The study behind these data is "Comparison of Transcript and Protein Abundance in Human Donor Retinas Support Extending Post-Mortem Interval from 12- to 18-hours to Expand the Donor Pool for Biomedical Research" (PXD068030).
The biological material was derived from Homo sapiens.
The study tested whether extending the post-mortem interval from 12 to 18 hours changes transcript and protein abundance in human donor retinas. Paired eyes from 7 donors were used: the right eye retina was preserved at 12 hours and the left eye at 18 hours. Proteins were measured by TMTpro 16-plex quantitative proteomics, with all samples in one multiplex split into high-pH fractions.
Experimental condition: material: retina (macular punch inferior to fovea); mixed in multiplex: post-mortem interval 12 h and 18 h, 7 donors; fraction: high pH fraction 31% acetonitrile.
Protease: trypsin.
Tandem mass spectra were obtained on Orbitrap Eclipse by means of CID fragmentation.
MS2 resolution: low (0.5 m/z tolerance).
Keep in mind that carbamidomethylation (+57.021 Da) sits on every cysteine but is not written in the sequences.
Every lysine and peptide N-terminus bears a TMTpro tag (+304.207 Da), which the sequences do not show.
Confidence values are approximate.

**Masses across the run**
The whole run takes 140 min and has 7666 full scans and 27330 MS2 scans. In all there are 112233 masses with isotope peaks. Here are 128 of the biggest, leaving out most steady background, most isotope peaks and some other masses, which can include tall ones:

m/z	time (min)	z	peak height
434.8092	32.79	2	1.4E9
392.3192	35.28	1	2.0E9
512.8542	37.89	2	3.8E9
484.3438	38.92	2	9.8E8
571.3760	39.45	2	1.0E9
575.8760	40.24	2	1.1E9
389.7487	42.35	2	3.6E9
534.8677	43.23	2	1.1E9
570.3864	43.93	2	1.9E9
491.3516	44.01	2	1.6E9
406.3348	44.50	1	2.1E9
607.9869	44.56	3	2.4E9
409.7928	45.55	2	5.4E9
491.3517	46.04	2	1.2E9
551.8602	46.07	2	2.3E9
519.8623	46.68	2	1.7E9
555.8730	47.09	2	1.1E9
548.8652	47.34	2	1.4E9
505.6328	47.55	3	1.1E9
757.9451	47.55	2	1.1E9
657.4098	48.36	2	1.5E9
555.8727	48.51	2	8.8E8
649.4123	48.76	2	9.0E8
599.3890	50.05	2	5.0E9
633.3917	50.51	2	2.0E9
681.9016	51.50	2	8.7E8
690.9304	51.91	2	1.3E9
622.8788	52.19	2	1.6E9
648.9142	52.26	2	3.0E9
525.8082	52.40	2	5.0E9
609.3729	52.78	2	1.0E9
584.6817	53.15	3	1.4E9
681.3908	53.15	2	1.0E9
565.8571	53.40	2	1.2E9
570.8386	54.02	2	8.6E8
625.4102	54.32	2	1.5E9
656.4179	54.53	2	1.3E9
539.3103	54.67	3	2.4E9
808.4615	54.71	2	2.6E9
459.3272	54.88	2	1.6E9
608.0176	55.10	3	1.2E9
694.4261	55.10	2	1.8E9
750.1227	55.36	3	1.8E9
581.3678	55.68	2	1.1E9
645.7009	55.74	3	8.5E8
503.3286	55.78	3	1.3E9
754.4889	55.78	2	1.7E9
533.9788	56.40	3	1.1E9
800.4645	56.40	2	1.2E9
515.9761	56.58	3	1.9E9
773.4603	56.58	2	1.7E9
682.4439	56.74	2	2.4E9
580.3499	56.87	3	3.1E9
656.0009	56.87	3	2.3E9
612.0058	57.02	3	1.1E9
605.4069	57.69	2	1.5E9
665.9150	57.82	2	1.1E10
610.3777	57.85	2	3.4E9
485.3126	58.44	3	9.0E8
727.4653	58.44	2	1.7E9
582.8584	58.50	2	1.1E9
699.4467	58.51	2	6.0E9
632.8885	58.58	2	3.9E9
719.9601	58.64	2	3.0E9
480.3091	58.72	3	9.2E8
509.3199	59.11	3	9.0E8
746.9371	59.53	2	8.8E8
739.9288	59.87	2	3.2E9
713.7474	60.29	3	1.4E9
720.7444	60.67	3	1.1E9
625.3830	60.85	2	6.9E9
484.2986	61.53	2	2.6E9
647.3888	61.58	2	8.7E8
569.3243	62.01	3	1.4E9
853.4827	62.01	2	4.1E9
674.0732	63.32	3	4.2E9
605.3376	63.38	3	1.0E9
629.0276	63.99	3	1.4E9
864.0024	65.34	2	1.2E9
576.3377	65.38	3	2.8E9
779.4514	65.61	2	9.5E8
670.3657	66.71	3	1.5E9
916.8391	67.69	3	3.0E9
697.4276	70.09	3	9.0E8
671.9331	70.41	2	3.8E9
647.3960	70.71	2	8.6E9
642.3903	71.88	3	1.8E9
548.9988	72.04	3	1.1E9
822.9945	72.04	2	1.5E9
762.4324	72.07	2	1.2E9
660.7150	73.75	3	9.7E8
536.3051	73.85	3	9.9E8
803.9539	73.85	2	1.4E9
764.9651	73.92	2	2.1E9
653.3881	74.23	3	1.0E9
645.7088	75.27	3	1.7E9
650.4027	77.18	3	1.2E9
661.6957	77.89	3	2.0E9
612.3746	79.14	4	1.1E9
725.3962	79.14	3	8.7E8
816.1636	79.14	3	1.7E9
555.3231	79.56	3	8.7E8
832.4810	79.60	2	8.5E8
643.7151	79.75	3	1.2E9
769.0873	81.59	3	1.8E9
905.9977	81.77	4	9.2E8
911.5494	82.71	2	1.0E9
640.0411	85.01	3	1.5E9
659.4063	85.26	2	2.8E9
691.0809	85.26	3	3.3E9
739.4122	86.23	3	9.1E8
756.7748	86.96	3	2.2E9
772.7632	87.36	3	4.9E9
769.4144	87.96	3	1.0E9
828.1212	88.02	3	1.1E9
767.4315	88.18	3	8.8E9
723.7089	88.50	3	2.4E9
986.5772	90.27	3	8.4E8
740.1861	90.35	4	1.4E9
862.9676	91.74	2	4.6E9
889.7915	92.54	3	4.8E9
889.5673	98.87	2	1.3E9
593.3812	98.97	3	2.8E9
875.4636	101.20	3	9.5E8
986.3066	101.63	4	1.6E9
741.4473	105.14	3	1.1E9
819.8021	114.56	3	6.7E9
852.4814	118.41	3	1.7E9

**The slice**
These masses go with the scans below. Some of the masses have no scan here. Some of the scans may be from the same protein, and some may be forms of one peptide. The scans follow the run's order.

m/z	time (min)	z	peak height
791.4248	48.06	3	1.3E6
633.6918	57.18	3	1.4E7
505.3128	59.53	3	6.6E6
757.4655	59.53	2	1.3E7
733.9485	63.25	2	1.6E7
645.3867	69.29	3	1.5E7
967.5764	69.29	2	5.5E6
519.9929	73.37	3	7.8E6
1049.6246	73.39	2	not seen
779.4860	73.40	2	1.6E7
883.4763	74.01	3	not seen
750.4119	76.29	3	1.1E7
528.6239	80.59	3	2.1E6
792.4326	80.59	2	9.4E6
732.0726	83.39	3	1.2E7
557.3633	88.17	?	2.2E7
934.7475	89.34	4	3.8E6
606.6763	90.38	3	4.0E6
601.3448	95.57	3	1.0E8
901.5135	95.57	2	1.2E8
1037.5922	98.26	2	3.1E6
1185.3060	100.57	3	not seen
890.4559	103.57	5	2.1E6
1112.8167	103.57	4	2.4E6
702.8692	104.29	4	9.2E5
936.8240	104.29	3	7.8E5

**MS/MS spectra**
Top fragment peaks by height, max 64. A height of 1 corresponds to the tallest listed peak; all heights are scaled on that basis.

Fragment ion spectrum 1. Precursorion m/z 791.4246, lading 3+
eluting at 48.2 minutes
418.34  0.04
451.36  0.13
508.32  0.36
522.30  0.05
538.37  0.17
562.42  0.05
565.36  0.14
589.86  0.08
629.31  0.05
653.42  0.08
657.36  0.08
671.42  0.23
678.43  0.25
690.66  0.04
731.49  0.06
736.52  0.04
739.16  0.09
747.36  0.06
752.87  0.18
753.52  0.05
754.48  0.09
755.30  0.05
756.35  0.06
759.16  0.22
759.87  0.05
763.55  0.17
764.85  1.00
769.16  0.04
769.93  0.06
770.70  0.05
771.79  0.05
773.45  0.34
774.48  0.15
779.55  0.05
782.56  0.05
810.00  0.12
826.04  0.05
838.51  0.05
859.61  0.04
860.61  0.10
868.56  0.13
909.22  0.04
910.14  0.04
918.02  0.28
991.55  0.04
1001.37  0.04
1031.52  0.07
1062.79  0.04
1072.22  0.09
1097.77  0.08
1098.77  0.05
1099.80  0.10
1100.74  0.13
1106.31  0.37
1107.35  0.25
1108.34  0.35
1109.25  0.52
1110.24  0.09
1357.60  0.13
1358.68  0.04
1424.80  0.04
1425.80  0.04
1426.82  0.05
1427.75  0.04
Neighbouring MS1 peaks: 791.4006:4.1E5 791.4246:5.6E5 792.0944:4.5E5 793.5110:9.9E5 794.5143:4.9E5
Ions assigned: 451.36 is y1; 538.37 is y2; 653.42 is y3; 754.48 is y4; 868.56 is y5; 1031.52 is y6; 1357.60 is y8; 508.32 is b3++; 589.86 is b4++; 671.42 is b5++; 752.87 is b6++; 860.61 is b8++; 918.02 is b9++; 736.52 is y4-H2O; 755.30 is y4 iso1; 1358.68 is y8 iso1
Plausible peptides: {"KYDYYYNTDSK": "99%"}
Source protein: Ras GTPase-activating-like protein IQGAP2 (IQGAP2, Q13576)

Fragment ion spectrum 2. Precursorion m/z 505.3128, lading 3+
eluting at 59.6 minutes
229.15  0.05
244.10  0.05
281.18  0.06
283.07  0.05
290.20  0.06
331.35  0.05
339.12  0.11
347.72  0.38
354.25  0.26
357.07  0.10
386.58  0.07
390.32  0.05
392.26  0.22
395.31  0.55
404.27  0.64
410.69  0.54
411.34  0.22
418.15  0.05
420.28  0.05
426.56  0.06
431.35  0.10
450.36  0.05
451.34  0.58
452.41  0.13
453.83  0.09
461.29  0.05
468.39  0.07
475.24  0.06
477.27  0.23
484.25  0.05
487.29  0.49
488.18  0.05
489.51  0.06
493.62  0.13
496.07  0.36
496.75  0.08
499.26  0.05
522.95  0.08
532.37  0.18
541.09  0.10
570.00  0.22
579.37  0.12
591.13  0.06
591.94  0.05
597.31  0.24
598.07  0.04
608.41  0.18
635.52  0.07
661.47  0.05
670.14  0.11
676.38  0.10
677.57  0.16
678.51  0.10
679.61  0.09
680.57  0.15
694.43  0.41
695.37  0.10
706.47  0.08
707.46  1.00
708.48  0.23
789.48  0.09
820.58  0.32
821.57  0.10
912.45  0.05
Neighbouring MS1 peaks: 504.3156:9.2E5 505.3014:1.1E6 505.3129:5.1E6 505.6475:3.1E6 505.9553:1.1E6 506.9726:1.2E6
Ions assigned: 451.34 is y1; 579.37 is y2; 290.20 is y2++; 707.46 is y3; 354.25 is y3++; 820.58 is y4; 410.69 is y4++; 484.25 is y5++; 694.43 is b3; 347.72 is b3++; 404.27 is b4++; 468.39 is b5++; 532.37 is b6++; 676.38 is b3-H2O; 789.48 is b4-H2O; 395.31 is b4-H2O++; 390.32 is a1; 452.41 is y1 iso1; 695.37 is b3 iso1; 708.48 is y3 iso1; 821.57 is y4 iso1
Plausible peptides: {"IEFLQQK": "98%"}
Source protein: Leucine-rich repeat-containing protein 9 (LRRC9, Q6ZRR7)

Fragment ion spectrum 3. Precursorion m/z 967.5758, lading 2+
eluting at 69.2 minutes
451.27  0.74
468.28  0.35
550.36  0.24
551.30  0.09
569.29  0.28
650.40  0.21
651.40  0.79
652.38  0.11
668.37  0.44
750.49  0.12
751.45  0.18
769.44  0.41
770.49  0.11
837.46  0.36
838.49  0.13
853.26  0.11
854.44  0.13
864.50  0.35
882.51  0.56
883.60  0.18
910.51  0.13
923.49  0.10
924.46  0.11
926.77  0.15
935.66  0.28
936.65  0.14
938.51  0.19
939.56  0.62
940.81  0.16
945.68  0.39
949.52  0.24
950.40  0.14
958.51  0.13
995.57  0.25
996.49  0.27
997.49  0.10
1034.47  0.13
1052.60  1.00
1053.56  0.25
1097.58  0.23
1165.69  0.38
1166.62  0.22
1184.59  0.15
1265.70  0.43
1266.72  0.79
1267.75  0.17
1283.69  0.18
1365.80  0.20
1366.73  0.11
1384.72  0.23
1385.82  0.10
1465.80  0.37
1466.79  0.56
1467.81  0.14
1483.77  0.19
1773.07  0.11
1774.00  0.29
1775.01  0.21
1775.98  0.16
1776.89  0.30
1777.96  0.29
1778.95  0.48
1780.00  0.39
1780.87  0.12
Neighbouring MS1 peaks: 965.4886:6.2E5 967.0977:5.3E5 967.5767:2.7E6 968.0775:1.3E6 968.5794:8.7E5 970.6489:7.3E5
Ions assigned: 451.27 is y1; 550.36 is y2; 651.40 is y3; 750.49 is y4; 837.46 is y5; 938.51 is y6; 995.57 is y7; 1052.60 is y8; 1165.69 is y9; 1266.72 is y10; 1365.80 is y11; 1466.79 is y12; 468.28 is b1; 569.29 is b2; 668.37 is b3; 769.44 is b4; 882.51 is b5; 939.56 is b6; 996.49 is b7; 1097.58 is b8; 1184.59 is b9; 1283.69 is b10; 1384.72 is b11; 1483.77 is b12; 650.40 is b3-H2O; 751.45 is b4-H2O; 864.50 is b5-H2O; 1265.70 is b10-H2O; 1465.80 is b12-H2O; 854.44 is a5; 958.51 is prec-H2O++; 652.38 is y3 iso1; 770.49 is b4 iso1; 838.49 is y5 iso1; 883.60 is b5 iso1; 997.49 is b7 iso1; 1053.56 is y8 iso1; 1267.75 is y10 iso1; 1385.82 is b11 iso1; 1467.81 is y12 iso1
Plausible peptides: {"YTVTLGGTSVTVK": "99%"}
Source protein: Protein FAM210A (FAM210A, Q96ND0)

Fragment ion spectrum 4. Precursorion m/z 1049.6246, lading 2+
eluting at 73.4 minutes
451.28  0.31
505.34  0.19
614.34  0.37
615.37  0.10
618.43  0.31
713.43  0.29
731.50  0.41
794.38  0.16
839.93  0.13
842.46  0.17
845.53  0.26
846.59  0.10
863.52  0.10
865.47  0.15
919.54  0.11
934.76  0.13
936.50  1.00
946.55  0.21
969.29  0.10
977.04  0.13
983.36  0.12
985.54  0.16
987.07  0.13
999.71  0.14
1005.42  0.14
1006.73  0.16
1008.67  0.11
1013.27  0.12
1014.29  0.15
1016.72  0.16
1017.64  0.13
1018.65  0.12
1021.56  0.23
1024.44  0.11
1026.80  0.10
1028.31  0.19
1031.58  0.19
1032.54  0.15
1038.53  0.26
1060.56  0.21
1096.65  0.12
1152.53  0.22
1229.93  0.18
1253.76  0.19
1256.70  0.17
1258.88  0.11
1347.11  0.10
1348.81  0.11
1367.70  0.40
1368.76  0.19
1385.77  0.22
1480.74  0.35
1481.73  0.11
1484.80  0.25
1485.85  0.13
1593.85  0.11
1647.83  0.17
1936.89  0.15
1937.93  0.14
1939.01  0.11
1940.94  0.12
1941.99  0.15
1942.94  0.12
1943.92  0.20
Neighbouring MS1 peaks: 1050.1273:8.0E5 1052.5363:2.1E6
Ions assigned: 451.28 is y1; 614.34 is y2; 842.46 is y4; 1038.53 is y6; 1152.53 is y7; 1253.76 is y8; 1367.70 is y9; 1480.74 is y10; 1593.85 is y11; 505.34 is b2; 618.43 is b3; 731.50 is b4; 845.53 is b5; 946.55 is b6; 1060.56 is b7; 1256.70 is b9; 1385.77 is b10; 1484.80 is b11; 1647.83 is b12; 1021.56 is y6-NH3; 713.43 is y3 or b4-H2O; 615.37 is y2 iso1; 846.59 is b5 iso1; 1481.73 is y10 iso1; 1485.85 is b11 iso1
Plausible peptides: {"SLIINTNPVEVYK": "99%"}
Source protein: Ras GTPase-activating-like protein IQGAP2 (IQGAP2, Q13576)

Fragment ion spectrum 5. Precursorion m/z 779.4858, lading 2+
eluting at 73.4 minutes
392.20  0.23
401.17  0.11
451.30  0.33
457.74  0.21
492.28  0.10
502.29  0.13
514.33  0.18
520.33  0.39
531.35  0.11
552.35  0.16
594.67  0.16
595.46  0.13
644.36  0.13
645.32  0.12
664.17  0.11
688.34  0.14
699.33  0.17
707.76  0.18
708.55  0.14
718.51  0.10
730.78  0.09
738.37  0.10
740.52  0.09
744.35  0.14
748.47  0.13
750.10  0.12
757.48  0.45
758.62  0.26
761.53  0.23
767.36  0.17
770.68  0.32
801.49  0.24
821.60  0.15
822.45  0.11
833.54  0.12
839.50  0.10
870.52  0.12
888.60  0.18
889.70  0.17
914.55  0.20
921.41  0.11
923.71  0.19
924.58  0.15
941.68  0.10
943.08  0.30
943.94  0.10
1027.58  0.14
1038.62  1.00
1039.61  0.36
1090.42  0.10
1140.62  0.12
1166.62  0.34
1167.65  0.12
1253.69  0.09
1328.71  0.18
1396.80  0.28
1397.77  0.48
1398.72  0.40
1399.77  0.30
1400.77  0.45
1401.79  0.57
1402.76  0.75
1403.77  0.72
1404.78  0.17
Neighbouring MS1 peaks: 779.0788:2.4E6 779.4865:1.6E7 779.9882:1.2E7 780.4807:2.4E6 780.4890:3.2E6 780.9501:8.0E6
Ions assigned: 531.35 is y5; 644.36 is y6; 757.48 is y7; 870.52 is y8; 941.68 is y9; 1038.62 is y10; 1166.62 is y11; 392.20 is b1; 520.33 is b2; 688.34 is b4; 801.49 is b5; 914.55 is b6; 1027.58 is b7; 1140.62 is b8; 401.17 is y4-NH3; 514.33 is y5-NH3; 502.29 is b2-H2O; 492.28 is a2; 770.68 is prec-H2O++; 758.62 is y7 iso1; 1039.61 is y10 iso1; 1167.65 is y11 iso1
Plausible peptides: {"SQPAILLLTAAR": "99%"}
Source protein: Torsin-1A-interacting protein 1 (TOR1AIP1, Q5JTV8)

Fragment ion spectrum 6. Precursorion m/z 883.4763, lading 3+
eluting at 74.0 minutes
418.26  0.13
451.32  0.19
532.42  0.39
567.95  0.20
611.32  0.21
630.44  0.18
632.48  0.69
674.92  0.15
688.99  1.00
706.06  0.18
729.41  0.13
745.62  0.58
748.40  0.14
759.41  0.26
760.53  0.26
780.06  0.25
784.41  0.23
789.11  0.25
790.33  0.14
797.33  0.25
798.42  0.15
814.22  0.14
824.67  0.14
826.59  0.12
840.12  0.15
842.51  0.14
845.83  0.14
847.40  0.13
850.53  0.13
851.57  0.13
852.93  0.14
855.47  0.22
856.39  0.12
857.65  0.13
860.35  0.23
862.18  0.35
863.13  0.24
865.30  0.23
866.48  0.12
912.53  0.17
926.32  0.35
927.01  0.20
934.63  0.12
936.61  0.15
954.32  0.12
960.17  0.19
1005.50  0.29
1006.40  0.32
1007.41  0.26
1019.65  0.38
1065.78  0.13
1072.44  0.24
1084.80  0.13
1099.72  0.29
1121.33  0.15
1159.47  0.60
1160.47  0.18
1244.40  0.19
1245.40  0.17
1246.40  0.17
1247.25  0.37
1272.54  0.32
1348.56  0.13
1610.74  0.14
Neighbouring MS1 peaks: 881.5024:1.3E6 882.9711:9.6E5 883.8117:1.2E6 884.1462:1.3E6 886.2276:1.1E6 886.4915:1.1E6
Ions assigned: 451.32 is y1; 611.32 is y2; 797.33 is y3; 912.53 is y4; 1072.44 is y5; 1159.47 is y6; 1272.54 is y7; 857.65 is y11++; 418.26 is b1; 630.44 is b3; 532.42 is b7++; 567.95 is b8++; 632.48 is b9++; 688.99 is b10++; 745.62 is b11++; 789.11 is b12++; 1019.65 is b15++; 1099.72 is b16++; 780.06 is b12-H2O++; 926.32 is y12++ or b14++; 1160.47 is y6 iso1
Plausible peptides: {"IVIPAHQAEILSCDWCK": "99%"}
Source protein: Peroxisomal targeting signal 2 receptor (PEX7, O00628)

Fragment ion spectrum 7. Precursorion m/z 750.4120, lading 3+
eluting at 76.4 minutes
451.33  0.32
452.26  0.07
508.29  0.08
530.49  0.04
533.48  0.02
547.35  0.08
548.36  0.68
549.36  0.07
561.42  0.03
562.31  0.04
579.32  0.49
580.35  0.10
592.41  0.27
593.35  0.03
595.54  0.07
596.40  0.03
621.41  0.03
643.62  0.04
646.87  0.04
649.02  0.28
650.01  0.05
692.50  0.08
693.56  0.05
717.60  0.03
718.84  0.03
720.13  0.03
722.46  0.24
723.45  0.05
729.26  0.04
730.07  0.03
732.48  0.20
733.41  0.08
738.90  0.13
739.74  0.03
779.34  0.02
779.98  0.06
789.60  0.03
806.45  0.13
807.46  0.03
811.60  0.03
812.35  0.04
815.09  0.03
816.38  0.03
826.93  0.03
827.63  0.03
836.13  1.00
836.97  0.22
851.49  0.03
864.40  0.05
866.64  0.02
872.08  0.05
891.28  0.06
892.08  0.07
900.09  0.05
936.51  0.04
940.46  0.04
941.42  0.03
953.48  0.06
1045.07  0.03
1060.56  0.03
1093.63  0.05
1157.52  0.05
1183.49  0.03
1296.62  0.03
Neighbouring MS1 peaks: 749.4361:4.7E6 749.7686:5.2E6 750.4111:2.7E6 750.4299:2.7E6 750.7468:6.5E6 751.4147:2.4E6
Ions assigned: 451.33 is y1; 579.32 is y2; 692.50 is y3; 806.45 is y4; 953.48 is y5; 812.35 is b5; 940.46 is b6; 1183.49 is b8; 592.41 is b8++; 1296.62 is b9; 649.02 is b9++; 722.46 is b10++; 779.34 is b11++; 836.13 is b12++; 562.31 is y2-NH3; 936.51 is y5-NH3; 452.26 is y1 iso1; 580.35 is y2 iso1; 807.46 is y4 iso1; 941.42 is b6 iso1
Plausible peptides: {"AAAMYQNELFNLQK": "99%"}
Source protein: Ras GTPase-activating-like protein IQGAP2 (IQGAP2, Q13576)

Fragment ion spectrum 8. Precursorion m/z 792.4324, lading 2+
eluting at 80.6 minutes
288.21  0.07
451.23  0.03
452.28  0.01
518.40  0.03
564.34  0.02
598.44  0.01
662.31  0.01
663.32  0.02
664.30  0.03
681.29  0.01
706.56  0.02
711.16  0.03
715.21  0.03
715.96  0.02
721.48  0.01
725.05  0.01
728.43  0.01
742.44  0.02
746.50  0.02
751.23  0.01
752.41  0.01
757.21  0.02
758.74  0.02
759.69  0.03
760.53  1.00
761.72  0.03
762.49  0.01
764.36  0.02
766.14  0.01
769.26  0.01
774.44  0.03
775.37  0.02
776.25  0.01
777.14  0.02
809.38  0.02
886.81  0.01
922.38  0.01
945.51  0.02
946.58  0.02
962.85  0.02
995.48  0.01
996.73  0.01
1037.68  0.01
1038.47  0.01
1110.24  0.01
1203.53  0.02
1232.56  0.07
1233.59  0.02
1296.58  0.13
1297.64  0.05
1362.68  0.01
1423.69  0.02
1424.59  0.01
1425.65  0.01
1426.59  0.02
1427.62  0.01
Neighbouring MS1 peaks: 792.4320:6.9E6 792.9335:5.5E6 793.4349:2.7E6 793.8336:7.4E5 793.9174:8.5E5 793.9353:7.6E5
Ions assigned: 288.21 is y2; 518.40 is y8++; 1296.58 is b8; 1297.64 is b8 iso1
Plausible peptides: {"PM[Oxidation]ILGYWDIR": "90%"}
Source protein: Glutathione S-transferase Mu 1 (GSTM1, P09488)

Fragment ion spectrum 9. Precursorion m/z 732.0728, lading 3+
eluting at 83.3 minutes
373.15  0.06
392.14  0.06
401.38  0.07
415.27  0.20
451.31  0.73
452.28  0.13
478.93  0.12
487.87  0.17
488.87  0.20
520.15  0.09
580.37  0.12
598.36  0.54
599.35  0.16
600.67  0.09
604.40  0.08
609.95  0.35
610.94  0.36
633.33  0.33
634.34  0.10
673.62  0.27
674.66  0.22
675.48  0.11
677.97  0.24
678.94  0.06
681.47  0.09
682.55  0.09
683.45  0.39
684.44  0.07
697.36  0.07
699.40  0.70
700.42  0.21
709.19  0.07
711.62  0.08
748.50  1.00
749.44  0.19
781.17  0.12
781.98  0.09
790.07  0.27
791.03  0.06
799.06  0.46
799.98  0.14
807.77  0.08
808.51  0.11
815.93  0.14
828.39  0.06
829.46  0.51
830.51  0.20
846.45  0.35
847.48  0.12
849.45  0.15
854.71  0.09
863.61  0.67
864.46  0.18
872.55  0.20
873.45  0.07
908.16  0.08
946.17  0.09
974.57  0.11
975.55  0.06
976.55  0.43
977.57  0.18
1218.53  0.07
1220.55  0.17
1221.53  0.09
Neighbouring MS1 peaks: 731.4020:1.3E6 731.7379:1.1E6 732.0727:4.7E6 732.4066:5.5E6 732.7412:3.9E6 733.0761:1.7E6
Ions assigned: 451.31 is y1; 598.36 is y2; 699.40 is y3; 846.45 is y4; 974.57 is y5; 487.87 is y5++; 1218.53 is y7; 609.95 is y7++; 683.45 is y8++; 633.33 is b3; 829.46 is b5; 976.55 is b6; 488.87 is b6++; 1220.55 is b8; 610.94 is b8++; 748.50 is b10++; 799.06 is b11++; 872.55 is b12++; 580.37 is y2-H2O; 828.39 is y4-H2O; 790.07 is b11-H2O++; 863.61 is b12-H2O++; 452.28 is y1 iso1; 599.35 is y2 iso1; 634.34 is b3 iso1; 700.42 is y3 iso1; 830.51 is b5 iso1; 847.48 is y4 iso1; 975.55 is y5 iso1; 977.57 is b6 iso1; 1221.53 is b8 iso1
Plausible peptides: {"TLNPVFN[Deamidated]EQFTFK": "95%"}
Source protein: Synaptotagmin-1 (SYT1, P21579)

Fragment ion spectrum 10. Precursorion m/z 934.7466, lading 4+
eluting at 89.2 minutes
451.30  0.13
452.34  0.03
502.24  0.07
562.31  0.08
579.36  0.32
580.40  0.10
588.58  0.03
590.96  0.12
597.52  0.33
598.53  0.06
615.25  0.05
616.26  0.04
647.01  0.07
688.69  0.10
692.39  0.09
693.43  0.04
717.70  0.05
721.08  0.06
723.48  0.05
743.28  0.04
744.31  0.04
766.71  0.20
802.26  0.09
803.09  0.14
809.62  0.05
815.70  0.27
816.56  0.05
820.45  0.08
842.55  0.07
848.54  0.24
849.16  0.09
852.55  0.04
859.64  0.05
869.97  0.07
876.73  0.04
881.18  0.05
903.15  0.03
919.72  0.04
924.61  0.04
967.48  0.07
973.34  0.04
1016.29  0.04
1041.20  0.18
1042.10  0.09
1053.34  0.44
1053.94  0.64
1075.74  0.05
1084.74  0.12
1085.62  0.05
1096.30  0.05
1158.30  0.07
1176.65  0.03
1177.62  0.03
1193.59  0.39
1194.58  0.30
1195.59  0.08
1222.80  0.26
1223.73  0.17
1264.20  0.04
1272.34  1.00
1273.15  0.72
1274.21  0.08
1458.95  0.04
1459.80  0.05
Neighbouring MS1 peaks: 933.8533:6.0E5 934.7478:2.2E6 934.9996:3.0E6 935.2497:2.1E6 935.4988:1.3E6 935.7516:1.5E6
Ions assigned: 451.30 is y1; 579.36 is y2; 692.39 is y3; 820.45 is y4; 1193.59 is y7; 597.52 is y7++; 647.01 is y8++; 852.55 is b2; 590.96 is b5++; 721.08 is b7++; 859.64 is b9++; 967.48 is b11++; 1041.20 is b12++; 1084.74 is b13++; 1158.30 is b14++; 1222.80 is b15++; 1272.34 is b16++; 1458.95 is b19++; 562.31 is y2-NH3; 1176.65 is y7-NH3; 802.26 is b8++ or y4-H2O; 452.34 is y1 iso1; 580.40 is y2 iso1; 693.43 is y3 iso1; 1194.58 is y7 iso1
Plausible peptides: {"KN[Deamidated]TLNPYYNESFSFEVPFEQIQK": "60%", "KNTLN[Deamidated]PYYNESFSFEVPFEQIQK": "35%"}
The site of the modification is ambiguous.
Source protein: Synaptotagmin-1 (SYT1, P21579)

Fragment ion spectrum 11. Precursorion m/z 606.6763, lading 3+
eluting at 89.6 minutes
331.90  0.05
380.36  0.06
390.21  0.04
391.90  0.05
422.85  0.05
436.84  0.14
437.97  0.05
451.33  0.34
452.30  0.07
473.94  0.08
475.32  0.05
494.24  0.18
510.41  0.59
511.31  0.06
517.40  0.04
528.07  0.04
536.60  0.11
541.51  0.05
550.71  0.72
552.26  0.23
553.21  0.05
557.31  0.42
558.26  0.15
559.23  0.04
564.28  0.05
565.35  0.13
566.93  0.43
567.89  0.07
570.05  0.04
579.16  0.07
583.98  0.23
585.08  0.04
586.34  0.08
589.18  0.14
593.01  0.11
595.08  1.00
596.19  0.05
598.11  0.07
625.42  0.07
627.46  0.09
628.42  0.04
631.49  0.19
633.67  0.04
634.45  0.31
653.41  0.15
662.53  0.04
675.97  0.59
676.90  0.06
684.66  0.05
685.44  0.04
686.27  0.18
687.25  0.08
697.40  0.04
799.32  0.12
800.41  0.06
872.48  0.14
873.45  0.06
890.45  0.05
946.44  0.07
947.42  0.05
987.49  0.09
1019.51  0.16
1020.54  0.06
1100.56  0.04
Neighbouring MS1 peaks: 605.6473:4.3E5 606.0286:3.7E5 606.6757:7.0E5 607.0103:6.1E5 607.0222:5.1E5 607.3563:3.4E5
Ions assigned: 557.31 is y5; 686.27 is y6; 799.32 is y7; 946.44 is y8; 473.94 is y8++; 627.46 is y11++; 565.35 is b2; 872.48 is b5; 436.84 is b5++; 1019.51 is b6; 510.41 is b6++; 566.93 is b7++; 631.49 is b8++; 634.45 is a3; 558.26 is y5 iso1; 687.25 is y6 iso1; 800.41 is y7 iso1; 873.45 is b5 iso1; 947.42 is y8 iso1; 1020.54 is b6 iso1
Plausible peptides: {"M[Oxidation]LPPLFLEPGDLR": "99%"}
Source protein: Cytochrome c oxidase subunit 2 (MT-CO2, P00403)

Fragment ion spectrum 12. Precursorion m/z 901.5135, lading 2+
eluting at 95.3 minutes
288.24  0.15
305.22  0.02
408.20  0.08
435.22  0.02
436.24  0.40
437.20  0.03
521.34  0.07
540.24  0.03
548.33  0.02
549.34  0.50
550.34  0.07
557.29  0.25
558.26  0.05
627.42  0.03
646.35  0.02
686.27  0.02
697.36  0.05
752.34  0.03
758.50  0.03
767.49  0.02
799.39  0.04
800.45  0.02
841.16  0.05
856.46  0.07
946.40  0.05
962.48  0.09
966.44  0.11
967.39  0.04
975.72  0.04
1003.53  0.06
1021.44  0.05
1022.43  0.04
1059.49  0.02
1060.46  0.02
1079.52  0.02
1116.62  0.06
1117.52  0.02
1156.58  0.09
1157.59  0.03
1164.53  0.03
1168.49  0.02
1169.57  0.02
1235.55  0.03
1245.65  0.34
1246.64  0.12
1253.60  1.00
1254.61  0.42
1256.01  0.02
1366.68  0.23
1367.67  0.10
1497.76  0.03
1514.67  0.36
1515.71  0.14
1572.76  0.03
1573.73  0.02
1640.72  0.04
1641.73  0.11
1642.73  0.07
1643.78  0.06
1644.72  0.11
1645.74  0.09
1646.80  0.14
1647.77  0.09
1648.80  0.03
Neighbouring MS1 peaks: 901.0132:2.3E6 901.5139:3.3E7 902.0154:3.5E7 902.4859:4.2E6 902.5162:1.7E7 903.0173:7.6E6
Against scan 11, the neutral mass is about 15.99 Da lighter. Shared peaks include scan 11's y5, y6, y7, y8 and y11++. Shifted by that mass: scan 11's b2 to 549.34, b5 to 856.46, b6 to 1003.53.
Ions assigned: 288.24 is y2; 557.29 is y5; 686.27 is y6; 799.39 is y7; 946.40 is y8; 1059.49 is y9; 1156.58 is y10; 1253.60 is y11; 627.42 is y11++; 1366.68 is y12; 436.24 is b1; 549.34 is b2; 646.35 is b3; 856.46 is b5; 1003.53 is b6; 1116.62 is b7; 1245.65 is b8; 1514.67 is b11; 540.24 is y5-NH3; 1235.55 is y11-H2O; 1497.76 is b11-NH3; 408.20 is a1; 437.20 is b1 iso1; 550.34 is b2 iso1; 558.26 is y5 iso1; 800.45 is y7 iso1; 1117.52 is b7 iso1; 1157.59 is y10 iso1; 1246.64 is b8 iso1; 1254.61 is y11 iso1; 1367.67 is y12 iso1; 1515.71 is b11 iso1
Plausible peptides: {"MLPPLFLEPGDLR": "99%"}
Source protein: Cytochrome c oxidase subunit 2 (MT-CO2, P00403)

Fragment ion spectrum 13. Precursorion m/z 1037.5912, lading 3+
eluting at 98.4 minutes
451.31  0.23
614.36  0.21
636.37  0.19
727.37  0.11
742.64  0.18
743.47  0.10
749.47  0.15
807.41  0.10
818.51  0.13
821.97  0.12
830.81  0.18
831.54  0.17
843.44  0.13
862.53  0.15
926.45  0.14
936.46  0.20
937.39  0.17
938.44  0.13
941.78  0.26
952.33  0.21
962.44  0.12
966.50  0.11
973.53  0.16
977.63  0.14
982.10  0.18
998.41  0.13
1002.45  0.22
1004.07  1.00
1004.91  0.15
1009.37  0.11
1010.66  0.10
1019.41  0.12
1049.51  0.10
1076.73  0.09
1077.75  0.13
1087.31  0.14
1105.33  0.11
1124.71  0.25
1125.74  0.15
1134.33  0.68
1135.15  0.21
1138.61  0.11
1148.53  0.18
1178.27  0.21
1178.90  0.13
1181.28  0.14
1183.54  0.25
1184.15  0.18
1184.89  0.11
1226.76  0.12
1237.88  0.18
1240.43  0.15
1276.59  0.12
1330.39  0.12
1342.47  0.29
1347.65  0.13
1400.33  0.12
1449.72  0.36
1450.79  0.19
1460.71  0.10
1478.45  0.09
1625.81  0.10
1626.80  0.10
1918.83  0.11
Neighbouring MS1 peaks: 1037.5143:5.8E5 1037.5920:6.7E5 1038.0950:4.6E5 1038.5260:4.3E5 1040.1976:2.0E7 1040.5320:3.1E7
Ions assigned: 451.31 is y1; 1449.72 is y7; 830.81 is y9++; 1184.15 is y15++; 1347.65 is y18++; 614.36 is b3-NH3; 727.37 is b4-NH3
Plausible peptides: {"INVLEDFEGENPQVPKLEK": "40%"}
Source protein: Ephrin-A3 (EFNA3, P52797), if the peptide is right

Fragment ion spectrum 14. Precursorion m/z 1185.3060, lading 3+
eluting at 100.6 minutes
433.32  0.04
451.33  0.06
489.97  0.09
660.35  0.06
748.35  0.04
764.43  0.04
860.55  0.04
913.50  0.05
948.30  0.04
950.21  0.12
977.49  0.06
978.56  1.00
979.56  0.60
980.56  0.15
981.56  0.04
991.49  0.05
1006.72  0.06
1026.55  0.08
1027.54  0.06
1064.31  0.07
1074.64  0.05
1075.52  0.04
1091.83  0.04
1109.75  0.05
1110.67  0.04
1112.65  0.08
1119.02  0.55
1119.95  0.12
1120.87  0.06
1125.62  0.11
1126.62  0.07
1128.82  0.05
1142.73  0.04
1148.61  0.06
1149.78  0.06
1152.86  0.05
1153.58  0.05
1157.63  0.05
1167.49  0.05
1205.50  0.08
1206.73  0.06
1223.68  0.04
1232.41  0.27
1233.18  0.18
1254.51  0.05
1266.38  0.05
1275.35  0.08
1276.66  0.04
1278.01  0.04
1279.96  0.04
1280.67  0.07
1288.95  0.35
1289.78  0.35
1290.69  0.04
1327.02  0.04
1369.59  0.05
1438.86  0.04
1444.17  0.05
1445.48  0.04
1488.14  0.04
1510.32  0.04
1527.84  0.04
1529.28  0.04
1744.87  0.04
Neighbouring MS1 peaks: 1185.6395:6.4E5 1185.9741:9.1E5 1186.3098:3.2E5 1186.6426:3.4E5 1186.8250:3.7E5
Ions assigned: 451.33 is y1; 978.56 is y6; 489.97 is y6++; 1148.61 is y8; 1205.50 is y9; 660.35 is b3; 913.50 is b6; 1026.55 is b7; 1125.62 is b8; 1369.59 is b10; 1119.02 is b17++; 1232.41 is b20++; 1288.95 is b21++; 979.56 is y6 iso1; 1126.62 is b8 iso1; 1149.78 is y8 iso1
Plausible peptides: {"QVQGPVLVEDTCLCFNALGGLPGPYIK": "90%"}
Source protein: Inosine triphosphate pyrophosphatase (ITPA, Q9BY32)

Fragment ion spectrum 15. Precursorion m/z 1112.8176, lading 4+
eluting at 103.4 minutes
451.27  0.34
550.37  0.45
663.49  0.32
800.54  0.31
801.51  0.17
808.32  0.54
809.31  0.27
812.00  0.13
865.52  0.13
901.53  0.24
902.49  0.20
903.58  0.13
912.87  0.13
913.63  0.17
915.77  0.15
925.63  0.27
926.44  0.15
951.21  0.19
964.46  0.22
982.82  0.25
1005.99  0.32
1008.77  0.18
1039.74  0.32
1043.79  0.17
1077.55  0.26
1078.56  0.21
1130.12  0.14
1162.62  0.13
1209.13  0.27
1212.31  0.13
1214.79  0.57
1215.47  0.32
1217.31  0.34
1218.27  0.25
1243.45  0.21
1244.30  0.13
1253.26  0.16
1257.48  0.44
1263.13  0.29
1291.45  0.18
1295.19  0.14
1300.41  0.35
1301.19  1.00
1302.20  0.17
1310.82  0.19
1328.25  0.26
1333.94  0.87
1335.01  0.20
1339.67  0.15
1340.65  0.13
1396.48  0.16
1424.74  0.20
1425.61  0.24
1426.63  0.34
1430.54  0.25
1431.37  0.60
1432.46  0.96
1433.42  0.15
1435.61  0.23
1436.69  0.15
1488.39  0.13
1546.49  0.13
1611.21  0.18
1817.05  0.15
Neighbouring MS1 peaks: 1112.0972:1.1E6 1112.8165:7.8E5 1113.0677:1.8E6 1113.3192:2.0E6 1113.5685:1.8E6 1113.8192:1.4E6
Ions assigned: 451.27 is y1; 550.37 is y2; 663.49 is y3; 800.54 is y4; 901.53 is y5; 915.77 is y14++; 1008.77 is y15++; 1130.12 is y17++; 1243.45 is y19++; 1300.41 is y20++; 912.87 is y21+++; 1425.61 is y22++; 951.21 is y22+++; 1043.79 is y24+++; 1162.62 is y28+++; 808.32 is b4; 964.46 is b6; 1077.55 is b7; 1435.61 is b11; 925.63 is b14++; 1039.74 is b16++; 1217.31 is b19++; 1396.48 is b22++; 1301.19 is b20-H2O++; 801.51 is y4 iso1; 809.31 is b4 iso1; 1078.56 is b7 iso1; 1436.69 is b11 iso1
Plausible peptides: {"ECVDGVLGGEDYNHNNINQWTASIVEQSLTHLVK": "99%"}
Source protein: Dynein light chain Tctex-type 3 (DYNLT3, P51808)

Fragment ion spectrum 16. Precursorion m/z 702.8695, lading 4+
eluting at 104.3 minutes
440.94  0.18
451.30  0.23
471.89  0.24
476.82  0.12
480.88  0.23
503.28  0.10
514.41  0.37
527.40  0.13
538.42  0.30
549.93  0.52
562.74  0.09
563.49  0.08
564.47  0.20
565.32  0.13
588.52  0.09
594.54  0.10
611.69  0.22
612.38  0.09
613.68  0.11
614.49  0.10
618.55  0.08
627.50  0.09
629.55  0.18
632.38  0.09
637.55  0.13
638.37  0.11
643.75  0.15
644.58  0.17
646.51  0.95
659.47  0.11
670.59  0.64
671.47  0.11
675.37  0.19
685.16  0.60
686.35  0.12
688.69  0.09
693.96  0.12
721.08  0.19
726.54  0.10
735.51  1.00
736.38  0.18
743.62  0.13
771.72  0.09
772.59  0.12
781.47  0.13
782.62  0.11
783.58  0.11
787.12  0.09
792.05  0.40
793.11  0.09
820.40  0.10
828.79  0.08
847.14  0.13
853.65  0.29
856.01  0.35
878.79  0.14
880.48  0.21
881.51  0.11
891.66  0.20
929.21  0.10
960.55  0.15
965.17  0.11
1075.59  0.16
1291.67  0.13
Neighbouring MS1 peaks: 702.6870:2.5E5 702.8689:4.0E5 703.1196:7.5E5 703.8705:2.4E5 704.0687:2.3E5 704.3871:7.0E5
Ions assigned: 527.40 is y6++; 627.50 is y8++; 685.16 is y9++; 735.51 is y10++; 792.05 is y11++; 856.01 is y12++; 891.66 is y13++; 965.17 is y14++; 781.47 is b4; 880.48 is b5; 514.41 is b6++; 549.93 is b7++; 670.59 is b9++; 721.08 is b10++; 878.79 is b13++; 929.21 is b14++; 881.51 is b5 iso1
Plausible peptides: {"FLSEVFAQLTDEATDDDKR": "99%"}
Source protein: Serine/threonine-protein phosphatase 4 regulatory subunit 3B (PPP4R3B, Q5MIZ7)

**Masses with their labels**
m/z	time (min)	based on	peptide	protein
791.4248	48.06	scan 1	KYDYYYNTDSK	IQGAP2
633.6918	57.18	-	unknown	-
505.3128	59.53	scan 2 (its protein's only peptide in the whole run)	IEFLQQK	LRRC9 (rests on one peptide)
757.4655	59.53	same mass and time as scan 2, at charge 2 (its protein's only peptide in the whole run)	IEFLQQK	LRRC9 (rests on one peptide)
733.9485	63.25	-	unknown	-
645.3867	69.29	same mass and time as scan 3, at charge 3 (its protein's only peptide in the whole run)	YTVTLGGTSVTVK	FAM210A (rests on one peptide)
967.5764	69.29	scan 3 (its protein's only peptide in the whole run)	YTVTLGGTSVTVK	FAM210A (rests on one peptide)
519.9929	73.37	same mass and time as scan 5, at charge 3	SQPAILLLTAAR	TOR1AIP1
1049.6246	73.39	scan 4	SLIINTNPVEVYK	IQGAP2
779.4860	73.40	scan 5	SQPAILLLTAAR	TOR1AIP1
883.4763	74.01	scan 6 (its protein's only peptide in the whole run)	IVIPAHQAEILSCDWCK	PEX7 (rests on one peptide)
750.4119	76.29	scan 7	AAAMYQNELFNLQK	IQGAP2
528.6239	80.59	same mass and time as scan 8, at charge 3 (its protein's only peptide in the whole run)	PM[Oxidation]ILGYWDIR	GSTM1 (rests on one peptide)
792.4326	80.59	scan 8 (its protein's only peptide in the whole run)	PM[Oxidation]ILGYWDIR	GSTM1 (rests on one peptide)
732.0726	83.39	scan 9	TLNPVFN[Deamidated]EQFTFK	SYT1
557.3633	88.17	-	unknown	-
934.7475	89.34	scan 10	KN[Deamidated]TLNPYYNESFSFEVPFEQIQK (site uncertain)	SYT1
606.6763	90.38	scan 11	M[Oxidation]LPPLFLEPGDLR	MT-CO2
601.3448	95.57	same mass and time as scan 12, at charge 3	MLPPLFLEPGDLR	MT-CO2
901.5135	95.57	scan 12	MLPPLFLEPGDLR	MT-CO2
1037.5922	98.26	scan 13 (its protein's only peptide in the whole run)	INVLEDFEGENPQVPKLEK (only a guess)	EFNA3, if the peptide is right (rests on one peptide)
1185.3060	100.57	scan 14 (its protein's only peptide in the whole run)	QVQGPVLVEDTCLCFNALGGLPGPYIK	ITPA (rests on one peptide)
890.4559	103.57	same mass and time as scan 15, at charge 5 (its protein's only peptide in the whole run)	ECVDGVLGGEDYNHNNINQWTASIVEQSLTHLVK	DYNLT3 (rests on one peptide)
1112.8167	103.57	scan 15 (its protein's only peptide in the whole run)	ECVDGVLGGEDYNHNNINQWTASIVEQSLTHLVK	DYNLT3 (rests on one peptide)
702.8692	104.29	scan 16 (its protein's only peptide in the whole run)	FLSEVFAQLTDEATDDDKR	PPP4R3B (rests on one peptide)
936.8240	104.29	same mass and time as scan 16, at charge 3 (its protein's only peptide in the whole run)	FLSEVFAQLTDEATDDDKR	PPP4R3B (rests on one peptide)

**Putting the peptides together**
- Scans 1, 4 and 7: 3 peptides of Ras GTPase-activating-like protein IQGAP2 (IQGAP2, Q13576). These scans cover residues 340-353, 608-618 and 997-1009 of its 1575 residues.
- Scans 9 and 10: 2 peptides of Synaptotagmin-1 (SYT1, P21579). These scans cover residues 202-214 and 333-355 of its 422 residues.